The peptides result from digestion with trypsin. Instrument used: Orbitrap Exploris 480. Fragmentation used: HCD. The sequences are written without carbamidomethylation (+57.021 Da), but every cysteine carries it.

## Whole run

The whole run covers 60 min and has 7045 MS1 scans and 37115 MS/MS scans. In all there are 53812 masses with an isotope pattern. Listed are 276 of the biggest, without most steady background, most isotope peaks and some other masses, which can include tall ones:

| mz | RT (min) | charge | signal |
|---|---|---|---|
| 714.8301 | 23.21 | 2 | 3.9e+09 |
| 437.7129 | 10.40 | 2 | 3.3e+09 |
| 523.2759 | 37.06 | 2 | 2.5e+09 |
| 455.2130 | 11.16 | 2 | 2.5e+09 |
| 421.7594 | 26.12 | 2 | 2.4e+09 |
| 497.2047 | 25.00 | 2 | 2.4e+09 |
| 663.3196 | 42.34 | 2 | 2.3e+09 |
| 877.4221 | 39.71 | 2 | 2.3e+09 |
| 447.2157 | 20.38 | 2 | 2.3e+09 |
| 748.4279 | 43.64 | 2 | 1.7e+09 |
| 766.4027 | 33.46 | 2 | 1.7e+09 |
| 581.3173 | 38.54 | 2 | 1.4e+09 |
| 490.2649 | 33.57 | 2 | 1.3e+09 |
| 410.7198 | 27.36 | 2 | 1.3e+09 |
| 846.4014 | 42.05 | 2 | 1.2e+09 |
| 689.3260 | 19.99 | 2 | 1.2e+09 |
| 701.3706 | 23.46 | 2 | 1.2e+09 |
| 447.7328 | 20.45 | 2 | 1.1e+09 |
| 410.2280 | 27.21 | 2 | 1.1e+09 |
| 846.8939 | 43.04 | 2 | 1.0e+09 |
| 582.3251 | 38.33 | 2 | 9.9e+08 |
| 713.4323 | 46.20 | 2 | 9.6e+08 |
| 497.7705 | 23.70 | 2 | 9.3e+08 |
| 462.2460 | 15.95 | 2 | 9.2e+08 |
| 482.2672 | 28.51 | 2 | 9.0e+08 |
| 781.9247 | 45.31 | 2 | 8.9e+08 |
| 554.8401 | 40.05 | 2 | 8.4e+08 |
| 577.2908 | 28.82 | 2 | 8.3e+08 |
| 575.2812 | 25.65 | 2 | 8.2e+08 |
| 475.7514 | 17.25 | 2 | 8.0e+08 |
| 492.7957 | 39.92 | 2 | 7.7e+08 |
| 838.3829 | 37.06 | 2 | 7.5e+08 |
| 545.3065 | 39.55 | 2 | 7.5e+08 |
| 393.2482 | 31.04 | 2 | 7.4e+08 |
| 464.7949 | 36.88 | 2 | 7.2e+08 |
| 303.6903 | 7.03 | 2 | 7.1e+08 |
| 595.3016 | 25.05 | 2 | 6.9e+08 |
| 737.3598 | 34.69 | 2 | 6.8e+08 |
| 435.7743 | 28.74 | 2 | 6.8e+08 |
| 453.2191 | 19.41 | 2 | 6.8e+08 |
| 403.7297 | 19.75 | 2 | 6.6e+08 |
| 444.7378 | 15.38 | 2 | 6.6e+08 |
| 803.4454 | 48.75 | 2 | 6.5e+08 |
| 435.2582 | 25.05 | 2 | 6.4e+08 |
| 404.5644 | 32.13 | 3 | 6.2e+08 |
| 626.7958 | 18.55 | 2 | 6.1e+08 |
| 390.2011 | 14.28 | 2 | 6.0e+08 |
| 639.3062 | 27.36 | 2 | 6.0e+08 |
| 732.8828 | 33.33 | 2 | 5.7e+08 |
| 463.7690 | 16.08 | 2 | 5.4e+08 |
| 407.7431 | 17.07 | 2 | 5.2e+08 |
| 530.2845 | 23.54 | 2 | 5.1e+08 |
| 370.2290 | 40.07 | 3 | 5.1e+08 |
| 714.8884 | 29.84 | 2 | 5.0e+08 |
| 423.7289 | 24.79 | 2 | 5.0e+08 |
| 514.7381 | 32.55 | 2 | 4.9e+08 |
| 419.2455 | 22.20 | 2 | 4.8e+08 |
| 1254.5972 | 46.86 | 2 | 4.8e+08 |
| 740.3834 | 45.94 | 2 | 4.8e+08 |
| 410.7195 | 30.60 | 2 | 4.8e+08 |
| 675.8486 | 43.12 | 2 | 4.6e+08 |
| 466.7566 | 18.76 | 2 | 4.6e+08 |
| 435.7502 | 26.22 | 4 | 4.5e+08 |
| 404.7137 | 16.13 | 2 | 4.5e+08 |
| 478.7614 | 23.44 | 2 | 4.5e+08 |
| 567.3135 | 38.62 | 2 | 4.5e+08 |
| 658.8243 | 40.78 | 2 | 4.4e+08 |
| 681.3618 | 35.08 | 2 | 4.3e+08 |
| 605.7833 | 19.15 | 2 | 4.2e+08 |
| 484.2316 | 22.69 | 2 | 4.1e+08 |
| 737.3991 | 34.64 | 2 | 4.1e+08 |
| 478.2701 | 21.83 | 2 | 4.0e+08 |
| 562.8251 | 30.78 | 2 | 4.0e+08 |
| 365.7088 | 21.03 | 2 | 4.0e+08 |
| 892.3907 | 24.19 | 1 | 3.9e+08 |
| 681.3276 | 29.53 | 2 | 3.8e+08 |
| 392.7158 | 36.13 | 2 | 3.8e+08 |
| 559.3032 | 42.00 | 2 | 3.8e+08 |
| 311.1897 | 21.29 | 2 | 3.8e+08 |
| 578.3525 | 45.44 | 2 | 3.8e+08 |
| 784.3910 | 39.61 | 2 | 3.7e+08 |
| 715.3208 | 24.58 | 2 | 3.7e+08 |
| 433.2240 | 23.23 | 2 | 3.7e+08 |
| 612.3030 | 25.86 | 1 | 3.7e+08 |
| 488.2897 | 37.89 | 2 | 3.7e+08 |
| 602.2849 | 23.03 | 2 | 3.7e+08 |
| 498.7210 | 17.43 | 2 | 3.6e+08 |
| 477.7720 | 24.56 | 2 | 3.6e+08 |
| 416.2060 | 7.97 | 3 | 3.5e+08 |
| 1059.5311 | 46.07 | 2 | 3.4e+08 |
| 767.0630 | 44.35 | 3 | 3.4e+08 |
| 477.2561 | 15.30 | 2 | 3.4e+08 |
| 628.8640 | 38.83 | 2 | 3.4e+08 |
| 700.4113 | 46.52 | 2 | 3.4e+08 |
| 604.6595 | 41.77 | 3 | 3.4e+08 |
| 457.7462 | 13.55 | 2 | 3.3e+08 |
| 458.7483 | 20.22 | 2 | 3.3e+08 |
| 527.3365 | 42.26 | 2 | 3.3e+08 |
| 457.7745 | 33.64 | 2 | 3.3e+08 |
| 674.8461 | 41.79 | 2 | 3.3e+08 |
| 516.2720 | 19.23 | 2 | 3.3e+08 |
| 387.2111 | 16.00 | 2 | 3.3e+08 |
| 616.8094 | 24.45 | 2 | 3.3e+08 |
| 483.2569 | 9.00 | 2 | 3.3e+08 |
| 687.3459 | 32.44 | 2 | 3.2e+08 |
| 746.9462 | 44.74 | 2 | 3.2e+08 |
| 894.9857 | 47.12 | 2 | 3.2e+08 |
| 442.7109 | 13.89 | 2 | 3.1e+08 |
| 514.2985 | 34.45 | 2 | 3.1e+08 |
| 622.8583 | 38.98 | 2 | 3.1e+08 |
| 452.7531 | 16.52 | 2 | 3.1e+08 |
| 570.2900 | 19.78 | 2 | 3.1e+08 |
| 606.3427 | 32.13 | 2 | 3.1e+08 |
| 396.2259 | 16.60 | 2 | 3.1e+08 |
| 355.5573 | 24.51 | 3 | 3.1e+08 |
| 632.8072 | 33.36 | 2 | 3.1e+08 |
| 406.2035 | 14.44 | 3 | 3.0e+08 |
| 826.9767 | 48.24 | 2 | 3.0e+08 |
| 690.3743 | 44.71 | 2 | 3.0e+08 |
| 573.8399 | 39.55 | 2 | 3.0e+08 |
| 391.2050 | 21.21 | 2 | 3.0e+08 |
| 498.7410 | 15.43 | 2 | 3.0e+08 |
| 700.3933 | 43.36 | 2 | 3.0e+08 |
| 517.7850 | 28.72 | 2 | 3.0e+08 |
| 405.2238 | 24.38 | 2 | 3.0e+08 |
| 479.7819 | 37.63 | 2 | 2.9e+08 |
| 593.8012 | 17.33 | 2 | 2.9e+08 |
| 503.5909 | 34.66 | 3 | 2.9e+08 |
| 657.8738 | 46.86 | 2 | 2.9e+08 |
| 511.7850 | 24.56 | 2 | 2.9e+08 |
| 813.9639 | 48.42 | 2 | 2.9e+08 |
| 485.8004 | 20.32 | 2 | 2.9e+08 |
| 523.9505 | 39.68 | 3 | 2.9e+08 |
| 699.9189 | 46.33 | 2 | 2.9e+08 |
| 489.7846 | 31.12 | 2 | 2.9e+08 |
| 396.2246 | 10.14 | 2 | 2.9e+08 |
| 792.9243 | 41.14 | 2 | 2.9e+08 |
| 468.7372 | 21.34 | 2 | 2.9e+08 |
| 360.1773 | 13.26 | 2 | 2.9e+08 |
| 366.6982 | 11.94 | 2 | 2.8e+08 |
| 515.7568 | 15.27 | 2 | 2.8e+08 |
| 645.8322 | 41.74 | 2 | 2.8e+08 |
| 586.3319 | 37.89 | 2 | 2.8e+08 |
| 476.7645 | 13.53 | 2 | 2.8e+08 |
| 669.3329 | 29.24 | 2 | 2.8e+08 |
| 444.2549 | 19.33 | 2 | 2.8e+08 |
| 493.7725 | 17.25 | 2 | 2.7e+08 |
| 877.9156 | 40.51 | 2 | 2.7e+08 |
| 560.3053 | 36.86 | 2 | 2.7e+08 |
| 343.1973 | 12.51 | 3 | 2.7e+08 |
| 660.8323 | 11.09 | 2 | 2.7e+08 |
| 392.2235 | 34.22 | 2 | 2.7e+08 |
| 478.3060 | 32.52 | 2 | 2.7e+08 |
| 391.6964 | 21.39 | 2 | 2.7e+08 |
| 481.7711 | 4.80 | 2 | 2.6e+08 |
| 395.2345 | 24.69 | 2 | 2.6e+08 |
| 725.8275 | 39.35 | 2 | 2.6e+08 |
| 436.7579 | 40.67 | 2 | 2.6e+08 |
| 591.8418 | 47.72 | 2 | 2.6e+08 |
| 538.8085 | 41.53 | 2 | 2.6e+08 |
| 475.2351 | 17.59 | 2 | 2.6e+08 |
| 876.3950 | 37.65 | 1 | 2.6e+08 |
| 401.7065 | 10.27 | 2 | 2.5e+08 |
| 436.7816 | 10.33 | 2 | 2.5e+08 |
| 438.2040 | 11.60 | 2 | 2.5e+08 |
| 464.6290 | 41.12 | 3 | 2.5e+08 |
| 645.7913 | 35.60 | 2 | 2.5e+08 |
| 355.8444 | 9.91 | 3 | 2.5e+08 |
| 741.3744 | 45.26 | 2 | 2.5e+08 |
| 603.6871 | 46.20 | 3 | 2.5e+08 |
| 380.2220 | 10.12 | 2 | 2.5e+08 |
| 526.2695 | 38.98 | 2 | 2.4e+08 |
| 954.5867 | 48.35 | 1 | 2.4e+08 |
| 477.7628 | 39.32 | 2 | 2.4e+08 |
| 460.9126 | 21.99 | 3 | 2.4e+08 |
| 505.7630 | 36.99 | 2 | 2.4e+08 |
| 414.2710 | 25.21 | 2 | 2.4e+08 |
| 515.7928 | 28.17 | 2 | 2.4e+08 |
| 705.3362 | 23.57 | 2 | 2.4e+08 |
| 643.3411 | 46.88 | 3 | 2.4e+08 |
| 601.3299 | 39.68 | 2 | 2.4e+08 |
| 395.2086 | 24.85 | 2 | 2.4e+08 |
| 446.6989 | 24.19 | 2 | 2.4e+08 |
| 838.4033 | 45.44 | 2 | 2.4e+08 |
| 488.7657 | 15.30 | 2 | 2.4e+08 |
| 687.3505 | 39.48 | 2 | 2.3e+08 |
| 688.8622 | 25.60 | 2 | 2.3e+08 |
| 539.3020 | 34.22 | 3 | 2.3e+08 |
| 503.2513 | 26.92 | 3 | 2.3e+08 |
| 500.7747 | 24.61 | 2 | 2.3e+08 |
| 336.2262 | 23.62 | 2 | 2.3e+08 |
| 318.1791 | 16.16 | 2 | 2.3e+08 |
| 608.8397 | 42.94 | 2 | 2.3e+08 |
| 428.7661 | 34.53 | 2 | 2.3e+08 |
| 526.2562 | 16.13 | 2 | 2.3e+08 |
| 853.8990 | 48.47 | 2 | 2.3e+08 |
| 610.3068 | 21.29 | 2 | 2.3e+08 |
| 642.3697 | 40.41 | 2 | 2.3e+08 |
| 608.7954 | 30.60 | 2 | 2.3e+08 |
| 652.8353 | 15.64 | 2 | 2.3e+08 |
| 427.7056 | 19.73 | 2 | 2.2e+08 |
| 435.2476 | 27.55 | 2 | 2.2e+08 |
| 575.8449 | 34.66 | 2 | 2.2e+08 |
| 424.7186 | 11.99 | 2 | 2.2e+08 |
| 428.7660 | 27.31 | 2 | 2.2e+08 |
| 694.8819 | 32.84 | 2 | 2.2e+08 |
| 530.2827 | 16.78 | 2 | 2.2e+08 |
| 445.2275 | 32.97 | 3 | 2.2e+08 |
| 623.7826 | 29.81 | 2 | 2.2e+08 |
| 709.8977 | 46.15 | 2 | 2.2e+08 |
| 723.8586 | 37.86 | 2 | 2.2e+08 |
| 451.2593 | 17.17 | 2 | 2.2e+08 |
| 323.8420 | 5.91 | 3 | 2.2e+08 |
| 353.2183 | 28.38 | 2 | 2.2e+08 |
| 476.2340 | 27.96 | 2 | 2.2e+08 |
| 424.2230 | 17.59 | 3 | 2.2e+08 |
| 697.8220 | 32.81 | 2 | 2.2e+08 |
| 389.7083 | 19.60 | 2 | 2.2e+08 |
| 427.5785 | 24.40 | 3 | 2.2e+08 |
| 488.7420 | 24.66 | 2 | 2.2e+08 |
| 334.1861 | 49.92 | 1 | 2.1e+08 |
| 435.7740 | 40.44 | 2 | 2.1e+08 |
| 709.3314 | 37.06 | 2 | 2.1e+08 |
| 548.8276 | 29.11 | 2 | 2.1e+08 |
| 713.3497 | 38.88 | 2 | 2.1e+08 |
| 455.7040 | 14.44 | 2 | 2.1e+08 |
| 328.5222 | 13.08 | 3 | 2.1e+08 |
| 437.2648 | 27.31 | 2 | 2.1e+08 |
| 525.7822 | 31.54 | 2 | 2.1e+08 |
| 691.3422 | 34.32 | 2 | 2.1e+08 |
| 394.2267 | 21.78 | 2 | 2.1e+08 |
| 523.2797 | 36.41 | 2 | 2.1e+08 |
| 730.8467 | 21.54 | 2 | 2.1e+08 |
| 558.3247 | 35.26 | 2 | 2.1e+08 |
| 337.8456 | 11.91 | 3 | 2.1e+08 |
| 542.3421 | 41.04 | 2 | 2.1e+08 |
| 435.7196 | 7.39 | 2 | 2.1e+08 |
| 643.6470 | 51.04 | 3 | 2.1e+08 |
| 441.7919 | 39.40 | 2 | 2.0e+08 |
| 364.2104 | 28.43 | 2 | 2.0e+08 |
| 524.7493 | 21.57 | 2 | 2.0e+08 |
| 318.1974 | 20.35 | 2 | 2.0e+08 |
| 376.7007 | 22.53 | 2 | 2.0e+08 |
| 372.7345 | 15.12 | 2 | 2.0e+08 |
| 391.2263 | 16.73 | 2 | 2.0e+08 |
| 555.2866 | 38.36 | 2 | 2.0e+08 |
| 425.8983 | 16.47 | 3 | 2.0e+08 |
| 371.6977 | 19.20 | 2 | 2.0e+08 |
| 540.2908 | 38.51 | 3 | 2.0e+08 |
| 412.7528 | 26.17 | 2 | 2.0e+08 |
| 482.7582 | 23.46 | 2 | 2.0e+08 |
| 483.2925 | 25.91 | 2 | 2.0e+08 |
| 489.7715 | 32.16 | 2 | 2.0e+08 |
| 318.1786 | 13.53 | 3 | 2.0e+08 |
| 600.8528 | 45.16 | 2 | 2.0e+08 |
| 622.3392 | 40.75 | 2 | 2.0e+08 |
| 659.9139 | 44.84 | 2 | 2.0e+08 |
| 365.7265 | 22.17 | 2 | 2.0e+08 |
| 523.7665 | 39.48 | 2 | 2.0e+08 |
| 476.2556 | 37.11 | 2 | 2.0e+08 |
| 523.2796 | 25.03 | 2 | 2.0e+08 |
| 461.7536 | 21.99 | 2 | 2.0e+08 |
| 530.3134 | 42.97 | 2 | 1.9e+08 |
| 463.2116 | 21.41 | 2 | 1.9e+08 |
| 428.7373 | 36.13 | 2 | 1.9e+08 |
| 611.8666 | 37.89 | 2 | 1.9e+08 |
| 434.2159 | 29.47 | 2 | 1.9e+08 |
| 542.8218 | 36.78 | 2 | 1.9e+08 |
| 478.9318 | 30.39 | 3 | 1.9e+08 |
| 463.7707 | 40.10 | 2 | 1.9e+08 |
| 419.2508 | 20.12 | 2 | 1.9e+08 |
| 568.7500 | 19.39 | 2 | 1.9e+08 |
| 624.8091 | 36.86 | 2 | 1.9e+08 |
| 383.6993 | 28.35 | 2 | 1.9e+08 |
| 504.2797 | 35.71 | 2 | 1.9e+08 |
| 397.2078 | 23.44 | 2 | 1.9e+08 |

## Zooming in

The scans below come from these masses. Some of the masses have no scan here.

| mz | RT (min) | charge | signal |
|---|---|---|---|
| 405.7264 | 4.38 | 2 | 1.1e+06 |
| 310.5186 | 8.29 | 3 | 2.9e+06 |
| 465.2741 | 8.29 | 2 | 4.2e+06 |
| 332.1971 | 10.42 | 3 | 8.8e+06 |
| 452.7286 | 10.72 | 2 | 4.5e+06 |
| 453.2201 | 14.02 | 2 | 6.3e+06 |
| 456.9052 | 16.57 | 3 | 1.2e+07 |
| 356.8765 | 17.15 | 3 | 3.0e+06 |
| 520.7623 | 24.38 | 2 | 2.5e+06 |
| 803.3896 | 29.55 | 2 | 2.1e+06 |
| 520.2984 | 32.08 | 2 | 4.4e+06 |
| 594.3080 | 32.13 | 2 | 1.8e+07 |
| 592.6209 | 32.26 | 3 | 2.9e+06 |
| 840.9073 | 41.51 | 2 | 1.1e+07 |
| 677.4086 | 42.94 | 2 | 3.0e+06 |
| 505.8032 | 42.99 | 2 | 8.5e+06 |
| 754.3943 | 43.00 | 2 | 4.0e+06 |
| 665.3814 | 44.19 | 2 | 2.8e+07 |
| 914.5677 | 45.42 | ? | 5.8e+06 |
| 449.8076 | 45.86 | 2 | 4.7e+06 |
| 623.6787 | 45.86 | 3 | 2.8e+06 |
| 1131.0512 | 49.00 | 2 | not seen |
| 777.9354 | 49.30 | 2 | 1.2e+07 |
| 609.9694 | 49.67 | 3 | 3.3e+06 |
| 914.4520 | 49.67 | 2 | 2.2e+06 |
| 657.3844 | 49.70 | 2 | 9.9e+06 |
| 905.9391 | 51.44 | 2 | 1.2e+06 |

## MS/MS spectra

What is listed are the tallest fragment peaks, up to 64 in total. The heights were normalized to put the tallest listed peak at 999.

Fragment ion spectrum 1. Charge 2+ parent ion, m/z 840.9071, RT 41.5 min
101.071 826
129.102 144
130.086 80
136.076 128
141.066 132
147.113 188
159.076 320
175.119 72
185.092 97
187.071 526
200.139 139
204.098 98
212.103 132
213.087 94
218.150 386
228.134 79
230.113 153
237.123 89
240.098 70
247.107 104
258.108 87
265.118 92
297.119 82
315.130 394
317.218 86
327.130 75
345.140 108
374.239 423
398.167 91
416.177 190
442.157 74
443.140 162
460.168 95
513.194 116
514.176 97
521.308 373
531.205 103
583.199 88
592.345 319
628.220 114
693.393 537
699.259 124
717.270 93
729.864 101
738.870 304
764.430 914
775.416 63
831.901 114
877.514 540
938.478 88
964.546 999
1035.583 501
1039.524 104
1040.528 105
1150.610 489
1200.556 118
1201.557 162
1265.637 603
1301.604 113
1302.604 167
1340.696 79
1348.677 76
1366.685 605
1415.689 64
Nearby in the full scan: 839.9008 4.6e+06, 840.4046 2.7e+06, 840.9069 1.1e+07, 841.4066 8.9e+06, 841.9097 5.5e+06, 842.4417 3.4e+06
Fragment matches: 147.11 y1 +K, 218.15 y2 +A, 317.22 y3 +V, 374.24 y4 +G, 521.31 y5 +F, 592.35 y6 +A, 693.39 y7 +T, 764.43 y8 +A, 877.51 y9 +L, 964.55 y10 +S, 1035.58 y11 +A, 1150.61 y12 +D, 1265.64 y13 +D, 1366.69 y14 +T, 187.07 b2 +GE, 315.13 b3 +Q, 416.18 b4 +T, 531.21 b5 +D, 717.27 b7 +DA, 129.10 y1-H2O, 130.09 y1-NH3, 200.14 y2-H2O, 1348.68 y14-H2O, 738.87 y15-H2O^2, 297.12 b3-H2O, 398.17 b4-H2O, 513.19 b5-H2O, 514.18 b5-NH3, 628.22 b6-H2O, 699.26 b7-H2O, 159.08 a2, 831.90 precursor-H2O^2, 212.10 int(QT-H2O), 228.13 int(GVA), 230.11 int(QT), 240.10 int(EQ-H2O), 258.11 int(EQ), 327.13 int(QTD-H2O), 345.14 int(QTD), 460.17 int(QTDD), 101.07 imm. Q
Suggested sequence: GEQTDDASLATAFGVAK
Probability: 99%

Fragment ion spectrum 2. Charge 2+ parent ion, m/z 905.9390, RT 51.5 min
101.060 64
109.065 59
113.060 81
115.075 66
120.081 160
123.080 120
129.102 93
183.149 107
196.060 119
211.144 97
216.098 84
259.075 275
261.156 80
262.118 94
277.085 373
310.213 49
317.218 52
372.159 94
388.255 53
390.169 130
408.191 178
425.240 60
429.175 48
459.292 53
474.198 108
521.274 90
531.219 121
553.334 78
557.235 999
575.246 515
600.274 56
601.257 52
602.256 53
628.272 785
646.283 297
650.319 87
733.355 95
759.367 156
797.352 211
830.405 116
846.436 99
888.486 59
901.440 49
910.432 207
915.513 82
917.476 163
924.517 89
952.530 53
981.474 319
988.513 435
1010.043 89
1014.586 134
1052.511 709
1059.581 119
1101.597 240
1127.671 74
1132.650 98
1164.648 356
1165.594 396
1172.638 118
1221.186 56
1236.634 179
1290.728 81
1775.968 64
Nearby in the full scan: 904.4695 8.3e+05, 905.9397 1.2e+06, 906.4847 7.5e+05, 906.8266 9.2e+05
Fragment matches: 261.16 y2 +NK, 408.19 y3 +M(+15.99), 521.27 y4 +L, 650.32 y5 +E, 797.35 y6 +M(+15.99), 910.43 y7 +I, 981.47 y8 +A, 1052.51 y9 +A, 1165.59 y10 +I, 1236.63 y11 +A, 474.20 b4, 575.25 b5 +T, 646.28 b6 +A, 759.37 b7 +I, 830.41 b8 +A, 901.44 b9 +A, 129.10 y1-H2O, 733.36 y6-CH4SO, 846.44 y7-CH4SO, 917.48 y8-CH4SO, 988.51 y9-CH4SO, 1101.60 y10-CH4SO, 1172.64 y11-CH4SO, 196.06 b2-NH3, 557.24 b5-H2O, 628.27 b6-H2O, 216.10 int(NT), 262.12 int(FN), 120.08 imm. F
Suggested sequence: (-17.03)-QTFNTAIAAIM(+15.99)ELM(+15.99)NK
Probability: 99%
Apparently also in the isolation window: EM(+15.99)LPIVDKPM(+15.99)IQYIVDEIVAAGIK (3+), giving 277.09 b2, 317.22 y3, 388.26 y4, 390.17 b3, 459.29 y5, 915.51 y9, 1014.59 y10, 1127.67 y11, 1290.73 y12, 1775.97 y16

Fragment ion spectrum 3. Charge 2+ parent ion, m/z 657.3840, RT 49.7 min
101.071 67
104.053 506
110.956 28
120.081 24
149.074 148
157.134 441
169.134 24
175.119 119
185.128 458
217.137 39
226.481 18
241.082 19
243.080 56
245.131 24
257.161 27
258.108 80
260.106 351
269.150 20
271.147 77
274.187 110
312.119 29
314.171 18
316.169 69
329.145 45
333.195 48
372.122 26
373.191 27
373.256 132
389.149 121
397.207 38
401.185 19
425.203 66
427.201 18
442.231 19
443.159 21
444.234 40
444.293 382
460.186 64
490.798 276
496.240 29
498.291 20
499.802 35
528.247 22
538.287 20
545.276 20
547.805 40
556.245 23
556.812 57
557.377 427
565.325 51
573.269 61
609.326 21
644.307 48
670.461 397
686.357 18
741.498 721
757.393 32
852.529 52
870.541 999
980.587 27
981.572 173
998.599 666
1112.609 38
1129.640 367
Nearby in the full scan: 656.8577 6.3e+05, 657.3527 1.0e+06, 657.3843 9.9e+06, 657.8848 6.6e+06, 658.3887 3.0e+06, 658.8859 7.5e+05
Fragment matches: 175.12 y1 +R, 274.19 y2 +V, 373.26 y3 +V, 444.29 y4 +A, 557.38 y5 +L, 670.46 y6 +L, 741.50 y7 +A, 870.54 y8 +E, 998.60 y9 +Q, 499.80 y9^2, 1129.64 y10 +M, 565.33 y10^2, 185.13 b2 +AL, 316.17 b3 +M, 573.27 b5 +QE, 644.31 b6 +A, 757.39 b7 +L, 257.16 y2-NH3, 852.53 y8-H2O, 980.59 y9-H2O, 981.57 y9-NH3, 490.80 y9-H2O^2, 1112.61 y10-NH3, 556.81 y10-NH3^2, 427.20 b4-NH3, 556.25 b5-NH3, 157.13 a2, 545.28 a5, 217.14 int(LM-CO), 245.13 int(LM), 258.11 int(QE), 260.11 int(MQ), 314.17 int(EAL), 329.15 int(QEA), 373.19 int(LMQ), 389.15 int(MQE), 442.23 int(QEAL), 460.19 int(MQEA), 101.07 imm. Q, 104.05 imm. M
Suggested sequence: ALMQEALLAVVR
Probability: 99%

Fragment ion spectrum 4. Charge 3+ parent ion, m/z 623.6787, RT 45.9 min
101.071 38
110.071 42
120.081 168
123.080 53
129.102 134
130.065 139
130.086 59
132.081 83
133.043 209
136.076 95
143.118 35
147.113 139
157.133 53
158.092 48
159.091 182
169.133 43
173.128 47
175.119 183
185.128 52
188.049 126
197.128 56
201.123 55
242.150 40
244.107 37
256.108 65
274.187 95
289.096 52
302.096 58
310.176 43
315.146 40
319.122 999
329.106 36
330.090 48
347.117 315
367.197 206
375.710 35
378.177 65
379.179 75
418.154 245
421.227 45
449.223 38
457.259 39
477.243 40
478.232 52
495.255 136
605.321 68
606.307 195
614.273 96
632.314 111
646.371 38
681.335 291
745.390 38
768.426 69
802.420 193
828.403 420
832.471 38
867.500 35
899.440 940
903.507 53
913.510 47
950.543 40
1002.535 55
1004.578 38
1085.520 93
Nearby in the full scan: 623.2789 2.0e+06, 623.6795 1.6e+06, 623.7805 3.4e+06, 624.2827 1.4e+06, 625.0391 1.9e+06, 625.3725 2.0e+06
Fragment matches: 175.12 y1 +R, 274.19 y2 +V, 632.31 y5 +GWD, 802.42 y7 +GL, 1002.54 y9 +TV, 768.43 b8, 867.50 b9 +V, 158.09 y1-NH3, 375.71 b8-H2O^2, 159.09 imm. W
Suggested sequence: KEAPGLTAVTVGLGWDVR
Probability: 90%

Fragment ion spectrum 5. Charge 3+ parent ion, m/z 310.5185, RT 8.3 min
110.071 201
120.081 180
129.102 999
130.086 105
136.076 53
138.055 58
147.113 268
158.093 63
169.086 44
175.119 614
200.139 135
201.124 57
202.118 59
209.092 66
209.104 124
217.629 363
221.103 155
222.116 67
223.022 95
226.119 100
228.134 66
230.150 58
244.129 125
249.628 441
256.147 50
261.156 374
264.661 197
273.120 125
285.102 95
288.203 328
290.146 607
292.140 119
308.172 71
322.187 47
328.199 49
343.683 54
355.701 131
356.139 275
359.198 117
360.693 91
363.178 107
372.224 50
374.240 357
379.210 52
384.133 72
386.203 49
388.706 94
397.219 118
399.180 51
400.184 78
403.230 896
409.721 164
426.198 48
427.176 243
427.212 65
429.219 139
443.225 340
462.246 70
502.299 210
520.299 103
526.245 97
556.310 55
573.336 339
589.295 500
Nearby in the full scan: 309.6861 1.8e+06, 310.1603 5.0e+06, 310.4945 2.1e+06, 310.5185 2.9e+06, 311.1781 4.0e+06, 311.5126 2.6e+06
Fragment matches: 147.11 y1 +K, 261.16 y2 +N, 374.24 y3 +I, 200.14 b2 +AK, 328.20 b3 +Q, 443.23 b4 +D, 222.12 b4^2, 556.31 b5 +I, 129.10 y1-H2O, 130.09 y1-NH3, 244.13 y2-NH3, 426.20 b4-NH3
Suggested sequence: AKQDIINK
Probability: 99%

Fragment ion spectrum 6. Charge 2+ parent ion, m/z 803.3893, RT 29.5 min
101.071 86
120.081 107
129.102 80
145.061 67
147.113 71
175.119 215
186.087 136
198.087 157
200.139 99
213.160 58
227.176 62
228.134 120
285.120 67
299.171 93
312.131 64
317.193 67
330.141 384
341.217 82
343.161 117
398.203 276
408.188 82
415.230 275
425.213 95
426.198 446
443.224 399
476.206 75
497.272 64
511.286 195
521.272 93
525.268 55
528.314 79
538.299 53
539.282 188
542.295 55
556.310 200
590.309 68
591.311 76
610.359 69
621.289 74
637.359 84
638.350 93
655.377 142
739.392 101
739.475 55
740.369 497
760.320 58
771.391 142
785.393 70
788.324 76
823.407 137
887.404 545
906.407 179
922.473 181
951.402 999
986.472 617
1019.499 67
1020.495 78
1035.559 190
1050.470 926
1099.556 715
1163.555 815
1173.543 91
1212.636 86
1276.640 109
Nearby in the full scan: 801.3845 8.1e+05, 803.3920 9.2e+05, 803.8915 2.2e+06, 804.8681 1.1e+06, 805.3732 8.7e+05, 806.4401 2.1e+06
Fragment matches: 175.12 y1 +R, 317.19 y3 +AA, 951.40 y8, 476.21 y8^2, 1050.47 y9 +V, 1163.56 y10 +L, 1276.64 y11 +I, 145.06 b2 +GS, 330.14 b4 +AN, 443.22 b5 +I, 556.31 b6 +L, 655.38 b7 +V, 740.37 y7-CH4SO, 887.40 y8-CH4SO, 986.47 y9-CH4SO, 1099.56 y10-CH4SO, 1212.64 y11-CH4SO, 198.09 b3-H2O, 312.13 b4-H2O, 425.21 b5-H2O, 426.20 b5-NH3, 538.30 b6-H2O, 539.28 b6-NH3, 638.35 b7-NH3, 785.39 b8-NH3, 415.23 a5, 528.31 a6, 771.39 precursor-CH4SO^2, 186.09 int(AN), 200.14 int(NI-CO), 213.16 int(LV), 227.18 int(IL), 228.13 int(NI), 299.17 int(ANI), 341.22 int(NIL)
Suggested sequence: GSANILVM(+15.99)PNM(+15.99)EAAR
Probability: 99%

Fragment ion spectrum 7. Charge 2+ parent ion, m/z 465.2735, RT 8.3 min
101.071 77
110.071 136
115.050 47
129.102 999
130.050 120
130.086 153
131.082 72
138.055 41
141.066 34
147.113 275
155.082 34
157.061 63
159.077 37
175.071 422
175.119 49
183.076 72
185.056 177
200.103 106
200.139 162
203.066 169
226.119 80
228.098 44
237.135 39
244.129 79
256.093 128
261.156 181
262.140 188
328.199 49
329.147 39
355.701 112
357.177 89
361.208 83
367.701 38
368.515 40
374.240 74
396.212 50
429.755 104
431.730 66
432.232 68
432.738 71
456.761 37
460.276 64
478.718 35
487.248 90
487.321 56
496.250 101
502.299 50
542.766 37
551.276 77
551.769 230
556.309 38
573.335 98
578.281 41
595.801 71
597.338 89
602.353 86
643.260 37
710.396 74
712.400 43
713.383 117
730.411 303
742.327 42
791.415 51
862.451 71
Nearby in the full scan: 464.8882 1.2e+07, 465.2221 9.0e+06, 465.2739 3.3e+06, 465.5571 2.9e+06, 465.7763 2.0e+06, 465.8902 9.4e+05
The same neutral mass as scan 5, in a different charge state and at about the same time. Shared peaks include scan 5's b2, b3, b5, y1, y2 and y3.
Fragment matches: 147.11 y1 +K, 261.16 y2 +N, 374.24 y3 +I, 487.32 y4 +I, 602.35 y5 +D, 730.41 y6 +Q, 429.76 y7^2 +K, 200.14 b2 +AK, 328.20 b3 +Q, 556.31 b5 +DI, 129.10 y1-H2O, 130.09 y1-NH3, 244.13 y2-NH3, 712.40 y6-H2O, 713.38 y6-NH3, 456.76 precursor-NH3^2, 357.18 int(QDI), 101.07 imm. Q
Suggested sequence: AKQDIINK
Probability: 99%
Apparently also in the isolation window: DSAQEAGHHVVDK (3+), giving 203.07 b2, 262.14 y2, 361.21 y3, 460.28 y4, 597.34 y5, 791.42 y7, 862.45 y8

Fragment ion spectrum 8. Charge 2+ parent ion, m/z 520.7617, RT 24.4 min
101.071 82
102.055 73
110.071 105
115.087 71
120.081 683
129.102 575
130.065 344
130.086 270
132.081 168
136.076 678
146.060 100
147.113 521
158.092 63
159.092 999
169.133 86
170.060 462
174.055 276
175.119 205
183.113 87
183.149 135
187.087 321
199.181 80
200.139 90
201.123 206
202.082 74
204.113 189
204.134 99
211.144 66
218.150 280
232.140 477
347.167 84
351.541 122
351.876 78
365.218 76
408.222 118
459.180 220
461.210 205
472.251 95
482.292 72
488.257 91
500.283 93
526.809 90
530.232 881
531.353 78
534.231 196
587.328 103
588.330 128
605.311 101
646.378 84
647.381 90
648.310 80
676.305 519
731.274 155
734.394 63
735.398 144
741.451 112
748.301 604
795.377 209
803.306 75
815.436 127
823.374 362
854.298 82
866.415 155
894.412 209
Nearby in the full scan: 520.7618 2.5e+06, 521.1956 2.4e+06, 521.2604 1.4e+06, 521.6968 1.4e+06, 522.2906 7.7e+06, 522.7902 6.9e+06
Fragment matches: 147.11 y1 +K, 218.15 y2 +A, 365.22 y3 +F, 534.23 b4, 676.31 b6 +AA, 823.37 b7 +F, 894.41 b8 +A, 129.10 y1-H2O, 130.09 y1-NH3, 200.14 y2-H2O, 201.12 y2-NH3, 648.31 a6, 795.38 a7, 866.42 a8, 120.08 imm. F
Suggested sequence: RDFDAAFAK
Probability: 70%
Lower-ranked matches: none of these (30%)

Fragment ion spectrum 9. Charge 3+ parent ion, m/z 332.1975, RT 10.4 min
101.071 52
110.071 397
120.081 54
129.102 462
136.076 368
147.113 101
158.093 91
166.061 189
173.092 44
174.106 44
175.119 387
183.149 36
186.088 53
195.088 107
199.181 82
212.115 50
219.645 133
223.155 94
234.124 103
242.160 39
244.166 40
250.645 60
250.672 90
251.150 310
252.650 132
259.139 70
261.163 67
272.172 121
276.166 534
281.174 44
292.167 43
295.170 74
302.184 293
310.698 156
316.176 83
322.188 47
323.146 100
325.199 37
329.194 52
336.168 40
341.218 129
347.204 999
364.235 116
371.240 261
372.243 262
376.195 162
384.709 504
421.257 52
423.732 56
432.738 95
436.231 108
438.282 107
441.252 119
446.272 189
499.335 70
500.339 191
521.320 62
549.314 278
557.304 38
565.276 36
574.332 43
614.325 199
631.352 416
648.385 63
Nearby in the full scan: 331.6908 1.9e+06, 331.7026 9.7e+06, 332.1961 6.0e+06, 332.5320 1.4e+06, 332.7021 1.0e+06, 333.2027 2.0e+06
Fragment matches: 175.12 y1 +R, 276.17 y2 +T, 347.20 y3 +A, 174.11 y3^2, 446.27 y4 +V, 574.33 y5 +Q, 631.35 y6 +G, 316.18 y6^2, 384.71 y7^2 +H, 441.25 y8^2 +I, 364.24 b3 +LIH, 421.26 b4 +G, 549.31 b5 +Q, 648.39 b6 +V, 158.09 y1-NH3, 259.14 y2-NH3, 329.19 y3-H2O, 557.30 y5-NH3, 614.33 y6-NH3, 376.20 y7-NH3^2, 432.74 y8-NH3^2, 199.18 a2, 521.32 a5, 173.09 int(AT), 186.09 int(GQ), 195.09 int(HG), 223.16 int(IH-CO), 251.15 int(IH), 323.15 int(HGQ), 436.23 int(IHGQ), 101.07 imm. Q, 110.07 imm. H
Suggested sequence: LIHGQVATR
Probability: 99%

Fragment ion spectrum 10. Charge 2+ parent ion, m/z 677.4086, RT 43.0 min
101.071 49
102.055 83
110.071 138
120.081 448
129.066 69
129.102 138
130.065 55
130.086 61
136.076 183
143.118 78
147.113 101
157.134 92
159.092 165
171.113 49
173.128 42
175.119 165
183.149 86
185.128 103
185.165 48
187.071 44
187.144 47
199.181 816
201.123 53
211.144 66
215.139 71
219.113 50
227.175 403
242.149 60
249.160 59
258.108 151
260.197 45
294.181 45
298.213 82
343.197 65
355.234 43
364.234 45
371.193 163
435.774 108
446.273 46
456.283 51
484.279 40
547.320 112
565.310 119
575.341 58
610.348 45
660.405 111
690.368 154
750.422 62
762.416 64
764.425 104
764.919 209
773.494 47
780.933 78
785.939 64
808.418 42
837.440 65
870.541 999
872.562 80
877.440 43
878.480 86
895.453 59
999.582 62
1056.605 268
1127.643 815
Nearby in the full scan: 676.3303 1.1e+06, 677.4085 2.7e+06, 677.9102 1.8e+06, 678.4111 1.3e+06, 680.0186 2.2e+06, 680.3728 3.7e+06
Fragment matches: 175.12 y1 +R, 446.27 y4 +VTA, 547.32 y5 +T, 660.41 y6 +L, 773.49 y7 +L, 870.54 y8 +P, 435.77 y8^2, 999.58 y9 +E, 1056.61 y10 +G, 1127.64 y11 +A, 227.18 b2 +II, 298.21 b3 +A, 355.23 b4 +G, 484.28 b5 +E, 199.18 a2, 456.28 a5, 101.07 int(AG-CO), 129.07 int(AG), 157.13 int(IA-CO), 173.13 int(TV-CO), 183.15 int(PL-CO), 185.13 int(IA), 187.07 int(GE), 187.14 int(LT-CO), 201.12 int(TV), 211.14 int(PL), 215.14 int(LT), 242.15 int(IAG), 258.11 int(AGE), 371.19 int(IAGE), 102.06 imm. E
Suggested sequence: IIAGEPLLTVTAR
Probability: 99%

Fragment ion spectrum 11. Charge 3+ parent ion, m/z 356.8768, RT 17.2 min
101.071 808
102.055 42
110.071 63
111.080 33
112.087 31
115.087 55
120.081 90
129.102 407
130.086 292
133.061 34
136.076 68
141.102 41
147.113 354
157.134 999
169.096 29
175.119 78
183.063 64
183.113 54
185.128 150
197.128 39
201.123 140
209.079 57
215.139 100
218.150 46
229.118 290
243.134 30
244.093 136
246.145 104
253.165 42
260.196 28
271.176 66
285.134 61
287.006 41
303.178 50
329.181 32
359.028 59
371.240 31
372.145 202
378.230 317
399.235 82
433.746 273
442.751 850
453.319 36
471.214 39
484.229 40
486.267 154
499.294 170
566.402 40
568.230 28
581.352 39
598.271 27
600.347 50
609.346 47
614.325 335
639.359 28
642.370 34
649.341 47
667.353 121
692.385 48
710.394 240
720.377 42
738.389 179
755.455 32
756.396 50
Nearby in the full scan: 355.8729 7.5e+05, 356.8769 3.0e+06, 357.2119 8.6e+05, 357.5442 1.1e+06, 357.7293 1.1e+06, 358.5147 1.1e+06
Fragment matches: 147.11 y1 +K, 218.15 y2 +A, 486.27 y6, 642.37 y7 +R, 755.46 y8 +L, 378.23 y8^2, 442.75 y9^2 +E, 499.29 y10^2 +I, 185.13 b2 +AI, 129.10 y1-H2O, 130.09 y1-NH3, 201.12 y2-NH3, 433.75 y9-H2O^2, 157.13 a2, 215.14 int(IE-CO), 243.13 int(IE), 399.24 int(ELR), 102.06 imm. E, 112.09 imm. R-NH3
Suggested sequence: AIELRPGGGAK
Probability: 99%

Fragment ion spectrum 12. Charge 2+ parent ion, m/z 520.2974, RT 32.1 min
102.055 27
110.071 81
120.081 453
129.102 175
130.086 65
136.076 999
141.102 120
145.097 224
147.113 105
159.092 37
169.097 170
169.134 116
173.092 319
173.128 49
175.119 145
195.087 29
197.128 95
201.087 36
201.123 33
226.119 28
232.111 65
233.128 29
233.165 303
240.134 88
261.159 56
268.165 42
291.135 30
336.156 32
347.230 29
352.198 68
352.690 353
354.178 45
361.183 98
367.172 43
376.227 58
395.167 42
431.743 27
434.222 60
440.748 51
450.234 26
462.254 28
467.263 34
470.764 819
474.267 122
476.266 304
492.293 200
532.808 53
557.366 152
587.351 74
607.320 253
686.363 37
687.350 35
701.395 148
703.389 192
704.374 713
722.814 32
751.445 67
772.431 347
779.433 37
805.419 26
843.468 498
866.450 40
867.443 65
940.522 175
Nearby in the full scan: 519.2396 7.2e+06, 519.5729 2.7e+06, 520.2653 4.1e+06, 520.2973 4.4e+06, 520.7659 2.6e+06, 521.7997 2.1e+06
Fragment matches: 175.12 y1 +R, 361.18 y3 +GE, 474.27 y4 +L, 587.35 y5 +L, 701.40 y6 +N, 772.43 y7 +A, 843.47 y8 +A, 940.52 y9 +P, 470.76 y9^2, 197.13 b2 +VP, 268.17 b3 +A, 462.25 y9-NH3^2, 169.13 a2, 240.13 int(PAA), 354.18 int(PAAN), 467.26 int(PAANL), 102.06 imm. E
Suggested sequence: VPAANLLGER
Probability: 99%

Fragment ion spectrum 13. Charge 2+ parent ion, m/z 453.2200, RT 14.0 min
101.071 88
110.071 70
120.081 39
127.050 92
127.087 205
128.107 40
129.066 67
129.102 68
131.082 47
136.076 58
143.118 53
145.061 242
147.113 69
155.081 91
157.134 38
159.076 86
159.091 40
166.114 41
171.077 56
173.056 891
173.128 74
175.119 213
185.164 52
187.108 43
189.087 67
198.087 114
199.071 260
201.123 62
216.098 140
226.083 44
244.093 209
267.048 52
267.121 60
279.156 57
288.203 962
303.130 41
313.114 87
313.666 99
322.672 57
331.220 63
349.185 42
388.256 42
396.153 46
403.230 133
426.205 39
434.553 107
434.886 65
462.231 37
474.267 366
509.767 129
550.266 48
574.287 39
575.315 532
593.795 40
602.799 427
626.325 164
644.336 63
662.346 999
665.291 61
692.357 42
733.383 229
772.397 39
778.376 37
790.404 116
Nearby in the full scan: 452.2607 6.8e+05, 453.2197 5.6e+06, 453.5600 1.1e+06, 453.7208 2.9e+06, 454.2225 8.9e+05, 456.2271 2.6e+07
Fragment matches: 175.12 y1 +R, 288.20 y2 +L, 403.23 y3 +D, 474.27 y4 +A, 575.32 y5 +T, 662.35 y6 +S, 733.38 y7 +A, 790.40 y8 +G, 173.06 b2 +N(+0.98)G, 244.09 b3 +A, 279.16 y5-H2O^2, 644.34 y6-H2O, 322.67 y6-H2O^2, 772.40 y8-H2O, 226.08 b3-H2O, 313.11 b4-H2O, 145.06 a2, 216.10 a3, 101.07 int(GA-CO), 129.07 int(GA), 131.08 int(AS-CO), 159.08 int(AS), 171.08 int(ST-H2O), 189.09 int(ST)
Suggested sequence: N(+0.98)GASTADLR
Probability: 99%

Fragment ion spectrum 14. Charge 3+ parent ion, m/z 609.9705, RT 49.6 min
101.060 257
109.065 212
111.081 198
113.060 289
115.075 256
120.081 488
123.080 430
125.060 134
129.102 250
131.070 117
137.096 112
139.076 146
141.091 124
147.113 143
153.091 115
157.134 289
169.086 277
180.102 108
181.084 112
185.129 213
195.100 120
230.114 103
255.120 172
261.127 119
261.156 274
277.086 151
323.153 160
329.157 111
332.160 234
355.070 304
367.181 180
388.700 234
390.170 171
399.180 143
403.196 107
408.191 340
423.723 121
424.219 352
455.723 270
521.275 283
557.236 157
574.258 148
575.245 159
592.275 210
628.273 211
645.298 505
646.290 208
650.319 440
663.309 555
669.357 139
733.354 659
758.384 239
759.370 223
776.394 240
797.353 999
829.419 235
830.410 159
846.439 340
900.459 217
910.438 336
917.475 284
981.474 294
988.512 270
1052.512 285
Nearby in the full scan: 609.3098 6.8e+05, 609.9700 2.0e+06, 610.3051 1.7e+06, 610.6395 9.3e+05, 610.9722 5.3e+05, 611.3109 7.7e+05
Compared with scan 2, this peptide measures about 17.03 Da heavier. The peaks in common include scan 2's y2, y3, y4, y5, y6, y7, y8 and y9. Shifted by that mass: that scan's b5 to 592.28, b6 to 663.31, b7 to 776.39.
Fragment matches: 147.11 y1 +K, 261.16 y2 +N, 408.19 y3 +M(+15.99), 521.28 y4 +L, 650.32 y5 +E, 797.35 y6 +M(+15.99), 399.18 y6^2, 910.44 y7 +I, 455.72 y7^2, 981.47 y8 +A, 1052.51 y9 +A, 230.11 b2 +QT, 592.28 b5 +FNT, 663.31 b6 +A, 776.39 b7 +I, 129.10 y1-H2O, 733.35 y6-CH4SO, 367.18 y6-CH4SO^2, 846.44 y7-CH4SO, 423.72 y7-CH4SO^2, 917.48 y8-CH4SO, 988.51 y9-CH4SO, 574.26 b5-H2O, 575.25 b5-NH3, 645.30 b6-H2O, 758.38 b7-H2O, 759.37 b7-NH3, 829.42 b8-H2O, 830.41 b8-NH3, 900.46 b9-H2O, 157.13 int(AI-CO), 185.13 int(AI), 261.13 int(IM(+15.99)), 277.09 int(M(+15.99)E), 390.17 int(IM(+15.99)E), 120.08 imm. F
Suggested sequence: QTFNTAIAAIM(+15.99)ELM(+15.99)NK
Probability: 99%

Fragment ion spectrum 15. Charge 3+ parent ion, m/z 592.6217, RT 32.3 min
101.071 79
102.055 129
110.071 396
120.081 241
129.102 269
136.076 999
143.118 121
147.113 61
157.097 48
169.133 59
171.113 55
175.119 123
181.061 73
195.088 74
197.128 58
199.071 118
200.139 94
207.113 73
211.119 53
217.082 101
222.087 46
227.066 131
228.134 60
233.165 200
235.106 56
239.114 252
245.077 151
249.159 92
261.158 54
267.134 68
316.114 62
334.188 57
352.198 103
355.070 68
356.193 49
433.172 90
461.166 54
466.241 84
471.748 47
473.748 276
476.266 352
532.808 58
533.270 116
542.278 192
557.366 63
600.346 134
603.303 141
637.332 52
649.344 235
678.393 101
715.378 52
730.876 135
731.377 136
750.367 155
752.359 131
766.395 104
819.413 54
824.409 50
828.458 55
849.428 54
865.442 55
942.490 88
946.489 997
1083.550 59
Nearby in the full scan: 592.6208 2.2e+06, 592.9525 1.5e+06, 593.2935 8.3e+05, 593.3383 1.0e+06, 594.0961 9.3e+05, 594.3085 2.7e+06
Fragment matches: 175.12 y1 +R, 466.24 y3 +QY, 603.30 y4 +H, 750.37 y5 +F, 849.43 y6 +V, 946.49 y7 +P, 473.75 y7^2, 1083.55 y8 +H, 542.28 y8^2, 649.34 y10^2 +LT, 730.88 y11^2 +Y, 766.40 y12^2 +A, 245.08 b2 +ED, 316.11 b3 +A, 227.07 b2-H2O, 461.17 b4-H2O, 102.06 a1, 217.08 a2, 169.13 int(PV-CO), 197.13 int(PV), 207.11 int(AY-CO), 211.12 int(TH-CO), 235.11 int(AY), 239.11 int(TH), 334.19 int(HPV), 352.20 int(LTH), 101.07 imm. Q, 110.07 imm. H, 120.08 imm. F, 136.08 imm. Y, 731.38 y11^2 isotope
Suggested sequence: EDAYLTHPVFHQYR
Probability: 99%

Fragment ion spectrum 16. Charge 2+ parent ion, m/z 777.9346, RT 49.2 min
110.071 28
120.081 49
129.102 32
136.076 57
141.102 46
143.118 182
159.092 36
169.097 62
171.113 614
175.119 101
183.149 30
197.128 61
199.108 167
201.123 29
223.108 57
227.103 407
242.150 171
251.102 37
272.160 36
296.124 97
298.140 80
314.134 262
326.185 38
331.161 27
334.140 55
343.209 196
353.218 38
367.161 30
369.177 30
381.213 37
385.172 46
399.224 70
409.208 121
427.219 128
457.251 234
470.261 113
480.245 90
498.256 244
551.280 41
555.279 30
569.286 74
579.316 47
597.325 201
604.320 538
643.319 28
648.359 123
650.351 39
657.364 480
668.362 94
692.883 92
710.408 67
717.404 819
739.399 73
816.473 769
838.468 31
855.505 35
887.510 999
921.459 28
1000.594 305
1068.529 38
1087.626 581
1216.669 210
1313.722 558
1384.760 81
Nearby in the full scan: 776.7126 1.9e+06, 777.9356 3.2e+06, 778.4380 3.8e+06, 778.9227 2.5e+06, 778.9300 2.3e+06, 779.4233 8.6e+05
Fragment matches: 175.12 y1 +R, 343.21 y3 +PA, 457.25 y4 +N, 604.32 y5 +F, 717.40 y6 +L, 816.47 y7 +V, 887.51 y8 +A, 1000.59 y9 +L, 1087.63 y10 +S, 1216.67 y11 +E, 1313.72 y12 +P, 657.36 y12^2, 1384.76 y13 +A, 692.88 y13^2, 171.11 b2 +VA, 242.15 b3 +A, 555.28 b6 +PES, 668.36 b7 +L, 739.40 b8 +A, 838.47 b9 +V, 326.19 y3-NH3, 648.36 y12-H2O^2, 650.35 b7-H2O, 143.12 a2, 141.10 int(AP-CO), 169.10 int(AP), 199.11 int(PE-CO), 201.12 int(SL), 227.10 int(PE), 272.16 int(SLA), 296.12 int(PES-H2O), 298.14 int(APE), 314.13 int(PES), 369.18 int(AAPE), 385.17 int(APES), 427.22 int(PESL), 498.26 int(PESLA), 597.33 int(PESLAV), 120.08 imm. F
Suggested sequence: VAAPESLAVLFNPAR
Probability: 99%

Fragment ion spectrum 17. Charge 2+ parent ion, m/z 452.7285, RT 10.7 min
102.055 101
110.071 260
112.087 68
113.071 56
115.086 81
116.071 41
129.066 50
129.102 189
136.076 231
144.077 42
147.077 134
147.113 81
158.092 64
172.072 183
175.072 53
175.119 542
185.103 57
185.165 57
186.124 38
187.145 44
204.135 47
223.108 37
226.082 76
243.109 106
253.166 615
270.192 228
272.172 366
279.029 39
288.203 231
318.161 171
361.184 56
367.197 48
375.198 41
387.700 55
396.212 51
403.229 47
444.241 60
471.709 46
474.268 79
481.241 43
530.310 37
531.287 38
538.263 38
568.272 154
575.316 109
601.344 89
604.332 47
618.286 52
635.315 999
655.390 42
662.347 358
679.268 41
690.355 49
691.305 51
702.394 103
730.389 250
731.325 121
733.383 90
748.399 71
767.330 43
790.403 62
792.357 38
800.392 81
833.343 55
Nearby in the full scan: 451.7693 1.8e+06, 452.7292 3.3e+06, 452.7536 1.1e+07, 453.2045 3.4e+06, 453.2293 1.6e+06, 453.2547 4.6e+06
Against scan 13, this peptide measures about 0.98 Da lighter. Recurring here: scan 13's y1, y2, y3, y4, y5, y6, y7 and y8. Moved by the same mass: scan 13's b2 to 172.07, b3 to 243.11.
Fragment matches: 175.12 y1 +R, 288.20 y2 +L, 403.23 y3 +D, 474.27 y4 +A, 575.32 y5 +T, 662.35 y6 +S, 733.38 y7 +A, 367.20 y7^2, 790.40 y8 +G, 172.07 b2 +NG, 243.11 b3 +A, 158.09 y1-NH3, 270.19 y2-H2O, 226.08 b3-NH3, 144.08 a2, 112.09 imm. R-NH3
Suggested sequence: NGASTADLR
Probability: 99%

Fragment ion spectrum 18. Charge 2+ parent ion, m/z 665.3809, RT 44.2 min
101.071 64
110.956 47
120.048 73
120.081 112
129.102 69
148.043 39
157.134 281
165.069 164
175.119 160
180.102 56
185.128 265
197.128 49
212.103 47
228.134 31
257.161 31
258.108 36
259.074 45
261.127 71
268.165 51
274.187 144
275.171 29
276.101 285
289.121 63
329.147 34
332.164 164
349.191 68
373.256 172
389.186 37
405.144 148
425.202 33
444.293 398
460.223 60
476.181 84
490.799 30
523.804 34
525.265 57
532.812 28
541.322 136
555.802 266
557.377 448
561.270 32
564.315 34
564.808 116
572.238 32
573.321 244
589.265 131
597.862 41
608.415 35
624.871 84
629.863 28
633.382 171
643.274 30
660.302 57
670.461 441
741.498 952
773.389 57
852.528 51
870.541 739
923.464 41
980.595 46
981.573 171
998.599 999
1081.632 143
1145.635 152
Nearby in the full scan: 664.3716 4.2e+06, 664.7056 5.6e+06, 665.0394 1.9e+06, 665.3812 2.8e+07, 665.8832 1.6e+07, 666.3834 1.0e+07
Against scan 3, the neutral mass is about 15.99 Da heavier. Recurring here: scan 3's y2, y3, y4, y5, y6, y7, y8 and y9. Shifted by that mass: that scan's b3 to 332.16, b5 to 589.27, b6 to 660.30, b7 to 773.39, y10 to 1145.64.
Fragment matches: 175.12 y1 +R, 274.19 y2 +V, 373.26 y3 +V, 444.29 y4 +A, 557.38 y5 +L, 670.46 y6 +L, 741.50 y7 +A, 870.54 y8 +E, 998.60 y9 +Q, 1145.64 y10 +M(+15.99), 573.32 y10^2, 629.86 y11^2 +L, 185.13 b2 +AL, 332.16 b3 +M(+15.99), 460.22 b4 +Q, 589.27 b5 +E, 660.30 b6 +A, 773.39 b7 +L, 257.16 y2-NH3, 852.53 y8-H2O, 980.60 y9-H2O, 981.57 y9-NH3, 490.80 y9-H2O^2, 1081.63 y10-CH4SO, 541.32 y10-CH4SO^2, 564.32 y10-H2O^2, 564.81 y10-NH3^2, 597.86 y11-CH4SO^2, 268.17 b3-CH4SO, 525.27 b5-CH4SO, 572.24 b5-NH3, 643.27 b6-NH3, 157.13 a2, 561.27 a5, 633.38 precursor-CH4SO^2, 258.11 int(QE), 261.13 int(LM(+15.99)), 276.10 int(M(+15.99)Q), 329.15 int(QEA), 389.19 int(LM(+15.99)Q), 405.14 int(M(+15.99)QE), 476.18 int(M(+15.99)QEA), 101.07 imm. Q
Suggested sequence: ALM(+15.99)QEALLAVVR
Probability: 99%

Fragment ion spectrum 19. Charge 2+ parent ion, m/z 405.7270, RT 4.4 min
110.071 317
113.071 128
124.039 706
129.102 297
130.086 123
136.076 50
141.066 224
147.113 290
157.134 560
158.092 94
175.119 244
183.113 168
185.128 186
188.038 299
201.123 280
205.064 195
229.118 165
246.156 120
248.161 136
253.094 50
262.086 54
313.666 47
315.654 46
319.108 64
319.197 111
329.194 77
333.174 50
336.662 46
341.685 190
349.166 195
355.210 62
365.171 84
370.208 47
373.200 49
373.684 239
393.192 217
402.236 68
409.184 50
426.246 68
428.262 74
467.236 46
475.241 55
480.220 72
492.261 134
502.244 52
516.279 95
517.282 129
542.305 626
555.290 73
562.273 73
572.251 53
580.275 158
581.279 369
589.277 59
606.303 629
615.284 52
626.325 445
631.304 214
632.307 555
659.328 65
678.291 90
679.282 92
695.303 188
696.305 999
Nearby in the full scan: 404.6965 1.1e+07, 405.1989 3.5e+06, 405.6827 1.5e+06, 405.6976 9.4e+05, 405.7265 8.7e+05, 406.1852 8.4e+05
Fragment matches: 147.11 y1 +K, 355.21 y3 +HA, 426.25 y4 +A, 555.29 y5 +E, 626.33 y6 +A, 313.67 y6^2, 370.21 y7^2 +L, 185.13 b2 +AL, 129.10 y1-H2O, 130.09 y1-NH3, 201.12 y2-NH3, 157.13 a2, 409.18 int(AEAH), 110.07 imm. H
Suggested sequence: ALAEAHAK
Probability: 95%

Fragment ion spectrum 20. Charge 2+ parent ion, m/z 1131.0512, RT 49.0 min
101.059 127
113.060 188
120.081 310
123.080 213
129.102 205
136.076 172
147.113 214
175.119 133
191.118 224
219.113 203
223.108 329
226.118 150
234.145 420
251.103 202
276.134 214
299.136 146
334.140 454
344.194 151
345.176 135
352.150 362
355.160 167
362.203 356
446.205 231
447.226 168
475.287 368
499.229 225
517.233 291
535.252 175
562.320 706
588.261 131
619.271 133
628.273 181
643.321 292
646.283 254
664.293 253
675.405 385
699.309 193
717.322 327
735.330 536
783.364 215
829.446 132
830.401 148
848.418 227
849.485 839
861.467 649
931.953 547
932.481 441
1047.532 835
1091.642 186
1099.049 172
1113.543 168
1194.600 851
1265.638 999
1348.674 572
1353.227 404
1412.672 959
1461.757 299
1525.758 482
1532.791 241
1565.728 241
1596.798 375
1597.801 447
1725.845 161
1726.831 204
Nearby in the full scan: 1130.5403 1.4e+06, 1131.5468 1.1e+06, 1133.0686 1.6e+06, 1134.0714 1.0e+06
Fragment matches: 147.11 y1 +K, 234.15 y2 +S, 362.20 y3 +Q, 475.29 y4 +L, 562.32 y5 +S, 675.41 y6 +L, 861.47 y8 +GE, 1047.53 y10 +DA, 1194.60 y11 +F, 1265.64 y12 +A, 1412.67 y13 +M(+15.99), 1525.76 y14 +I, 1596.80 y15 +A, 1725.85 y16 +E, 219.11 b2 +AF, 276.13 b3 +G, 535.25 b6 +STA, 664.29 b7 +E, 735.33 b8 +A, 848.42 b9 +I, 129.10 y1-H2O, 344.19 y3-H2O, 345.18 y3-NH3, 1348.67 y13-CH4SO, 1461.76 y14-CH4SO, 1532.79 y15-CH4SO, 446.21 b5-H2O, 646.28 b7-H2O, 717.32 b8-H2O, 830.40 b9-H2O, 191.12 a2, 334.14 int(AFD), 120.08 imm. F, 1597.80 y15 isotope
Suggested sequence: AFGSTAEAIM(+15.99)AFDAGELSLQSK picked at isotope +1
Probability: 99%

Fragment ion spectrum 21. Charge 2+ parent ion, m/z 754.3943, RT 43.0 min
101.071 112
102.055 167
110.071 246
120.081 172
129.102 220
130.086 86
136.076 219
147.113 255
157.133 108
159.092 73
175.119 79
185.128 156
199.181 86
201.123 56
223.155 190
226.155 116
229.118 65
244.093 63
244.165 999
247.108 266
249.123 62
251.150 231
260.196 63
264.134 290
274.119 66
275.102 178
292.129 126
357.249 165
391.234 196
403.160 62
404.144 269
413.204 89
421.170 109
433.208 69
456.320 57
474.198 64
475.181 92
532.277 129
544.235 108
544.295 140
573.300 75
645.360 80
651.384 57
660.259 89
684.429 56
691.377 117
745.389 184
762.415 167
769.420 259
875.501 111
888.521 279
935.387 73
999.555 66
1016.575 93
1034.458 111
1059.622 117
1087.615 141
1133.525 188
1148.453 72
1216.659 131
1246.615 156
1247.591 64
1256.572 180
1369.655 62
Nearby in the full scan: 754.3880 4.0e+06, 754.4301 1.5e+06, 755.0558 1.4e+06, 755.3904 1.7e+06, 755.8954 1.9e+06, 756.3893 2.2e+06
Fragment matches: 147.11 y1 +K, 244.17 y2 +P, 357.25 y3 +I, 456.32 y4 +V, 684.43 y6 +EV, 888.52 y8 +GF, 1016.58 y9 +Q, 1087.62 y10 +A, 1216.66 y11 +E, 292.13 b2 +QY, 421.17 b3 +E, 129.10 y1-H2O, 130.09 y1-NH3, 226.16 y2-H2O, 999.56 y9-NH3, 274.12 b2-H2O, 275.10 b2-NH3, 403.16 b3-H2O, 404.14 b3-NH3, 474.20 b4-H2O, 475.18 b4-NH3, 660.26 b6-NH3, 935.39 b8-H2O, 1034.46 b9-H2O, 1133.53 b10-H2O, 1246.62 b11-H2O, 1247.59 b11-NH3, 101.07 a1, 264.13 a2, 745.39 precursor-H2O^2, 201.12 int(EV-CO), 229.12 int(EV), 433.21 int(GFEV), 102.06 imm. E, 120.08 imm. F, 136.08 imm. Y
Suggested sequence: QYEAQGFEVVIPK
Probability: 99%

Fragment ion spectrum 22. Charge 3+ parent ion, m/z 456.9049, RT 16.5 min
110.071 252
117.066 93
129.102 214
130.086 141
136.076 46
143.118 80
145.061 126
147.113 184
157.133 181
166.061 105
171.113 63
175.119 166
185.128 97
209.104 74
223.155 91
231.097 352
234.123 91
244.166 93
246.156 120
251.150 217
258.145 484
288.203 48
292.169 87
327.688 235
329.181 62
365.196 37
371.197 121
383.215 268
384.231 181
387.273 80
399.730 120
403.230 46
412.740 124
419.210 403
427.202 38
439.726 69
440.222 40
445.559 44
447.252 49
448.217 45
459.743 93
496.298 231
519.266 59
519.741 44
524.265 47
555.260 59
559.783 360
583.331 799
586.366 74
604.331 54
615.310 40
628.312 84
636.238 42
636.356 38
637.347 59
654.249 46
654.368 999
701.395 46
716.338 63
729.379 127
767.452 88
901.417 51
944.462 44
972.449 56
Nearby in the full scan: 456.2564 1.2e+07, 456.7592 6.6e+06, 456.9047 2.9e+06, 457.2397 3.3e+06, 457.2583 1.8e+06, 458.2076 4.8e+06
Fragment matches: 147.11 y1 +K, 403.23 y4 +QGA, 615.31 y6 +PD, 459.74 y8^2 +FR, 524.27 y9^2 +E, 559.78 y10^2 +A, 628.31 y11^2 +H, 419.21 y11^3, 251.15 b2 +LH, 129.10 y1-H2O, 130.09 y1-NH3, 258.15 y3-NH3, 223.16 a2, 110.07 imm. H
Suggested sequence: LHAEFRPDQGAK
Probability: 99%
Apparently also in the isolation window: SGLASLHAR (2+), giving 145.06 b2, 175.12 y1, 246.16 y2, 329.18 b4, 383.22 y3, 496.30 y4, 583.33 y5, 654.37 y6, 767.45 y7

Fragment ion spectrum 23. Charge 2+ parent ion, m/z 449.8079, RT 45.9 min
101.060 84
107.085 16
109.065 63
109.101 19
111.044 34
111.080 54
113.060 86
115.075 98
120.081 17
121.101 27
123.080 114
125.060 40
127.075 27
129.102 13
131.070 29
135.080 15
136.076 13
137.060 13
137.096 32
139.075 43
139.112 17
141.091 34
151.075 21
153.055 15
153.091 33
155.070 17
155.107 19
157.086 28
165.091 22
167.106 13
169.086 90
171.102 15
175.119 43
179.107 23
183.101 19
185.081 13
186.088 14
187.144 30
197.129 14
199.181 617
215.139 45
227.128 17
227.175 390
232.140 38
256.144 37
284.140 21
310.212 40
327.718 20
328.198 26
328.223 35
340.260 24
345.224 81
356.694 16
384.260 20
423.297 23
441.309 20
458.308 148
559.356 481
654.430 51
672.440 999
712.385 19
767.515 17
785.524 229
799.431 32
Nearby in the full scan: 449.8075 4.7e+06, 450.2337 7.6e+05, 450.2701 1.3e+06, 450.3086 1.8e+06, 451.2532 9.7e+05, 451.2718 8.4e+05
Fragment matches: 175.12 y1 +R, 232.14 y2 +G, 345.22 y3 +L, 458.31 y4 +L, 559.36 y5 +T, 672.44 y6 +L, 785.52 y7 +L, 227.18 b2 +IL, 340.26 b3 +L, 441.31 b4 +T, 328.20 y3-NH3, 654.43 y6-H2O, 327.72 y6-H2O^2, 767.52 y7-H2O, 384.26 y7-H2O^2, 423.30 b4-H2O, 199.18 a2, 187.14 int(LT-CO), 197.13 int(LT-H2O), 215.14 int(LT), 310.21 int(LLT-H2O), 328.22 int(LLT)
Suggested sequence: ILLTLLGR
Probability: 99%

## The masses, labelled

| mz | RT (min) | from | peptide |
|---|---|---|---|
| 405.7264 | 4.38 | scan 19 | ALAEAHAK |
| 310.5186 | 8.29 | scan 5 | AKQDIINK |
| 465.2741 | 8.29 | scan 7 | AKQDIINK |
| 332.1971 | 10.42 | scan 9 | LIHGQVATR |
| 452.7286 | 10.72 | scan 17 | NGASTADLR |
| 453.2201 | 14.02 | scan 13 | N(+0.98)GASTADLR |
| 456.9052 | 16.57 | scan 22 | LHAEFRPDQGAK |
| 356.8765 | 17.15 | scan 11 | AIELRPGGGAK |
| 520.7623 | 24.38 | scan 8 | RDFDAAFAK (uncertain) |
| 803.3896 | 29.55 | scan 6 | GSANILVM(+15.99)PNM(+15.99)EAAR |
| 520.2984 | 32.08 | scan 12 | VPAANLLGER |
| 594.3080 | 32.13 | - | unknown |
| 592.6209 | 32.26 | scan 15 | EDAYLTHPVFHQYR |
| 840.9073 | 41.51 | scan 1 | GEQTDDASLATAFGVAK |
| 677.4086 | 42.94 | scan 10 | IIAGEPLLTVTAR |
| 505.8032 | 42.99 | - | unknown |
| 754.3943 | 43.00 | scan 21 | QYEAQGFEVVIPK |
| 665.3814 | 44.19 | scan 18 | ALM(+15.99)QEALLAVVR |
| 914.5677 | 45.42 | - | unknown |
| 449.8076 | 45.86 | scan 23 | ILLTLLGR |
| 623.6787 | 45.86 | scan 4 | KEAPGLTAVTVGLGWDVR |
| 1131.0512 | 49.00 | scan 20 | AFGSTAEAIM(+15.99)AFDAGELSLQSK picked at isotope +1 |
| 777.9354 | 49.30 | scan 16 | VAAPESLAVLFNPAR |
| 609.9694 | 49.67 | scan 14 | QTFNTAIAAIM(+15.99)ELM(+15.99)NK |
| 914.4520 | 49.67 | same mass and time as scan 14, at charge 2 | QTFNTAIAAIM(+15.99)ELM(+15.99)NK |
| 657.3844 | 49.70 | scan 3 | ALMQEALLAVVR |
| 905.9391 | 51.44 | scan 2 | (-17.03)-QTFNTAIAAIM(+15.99)ELM(+15.99)NK |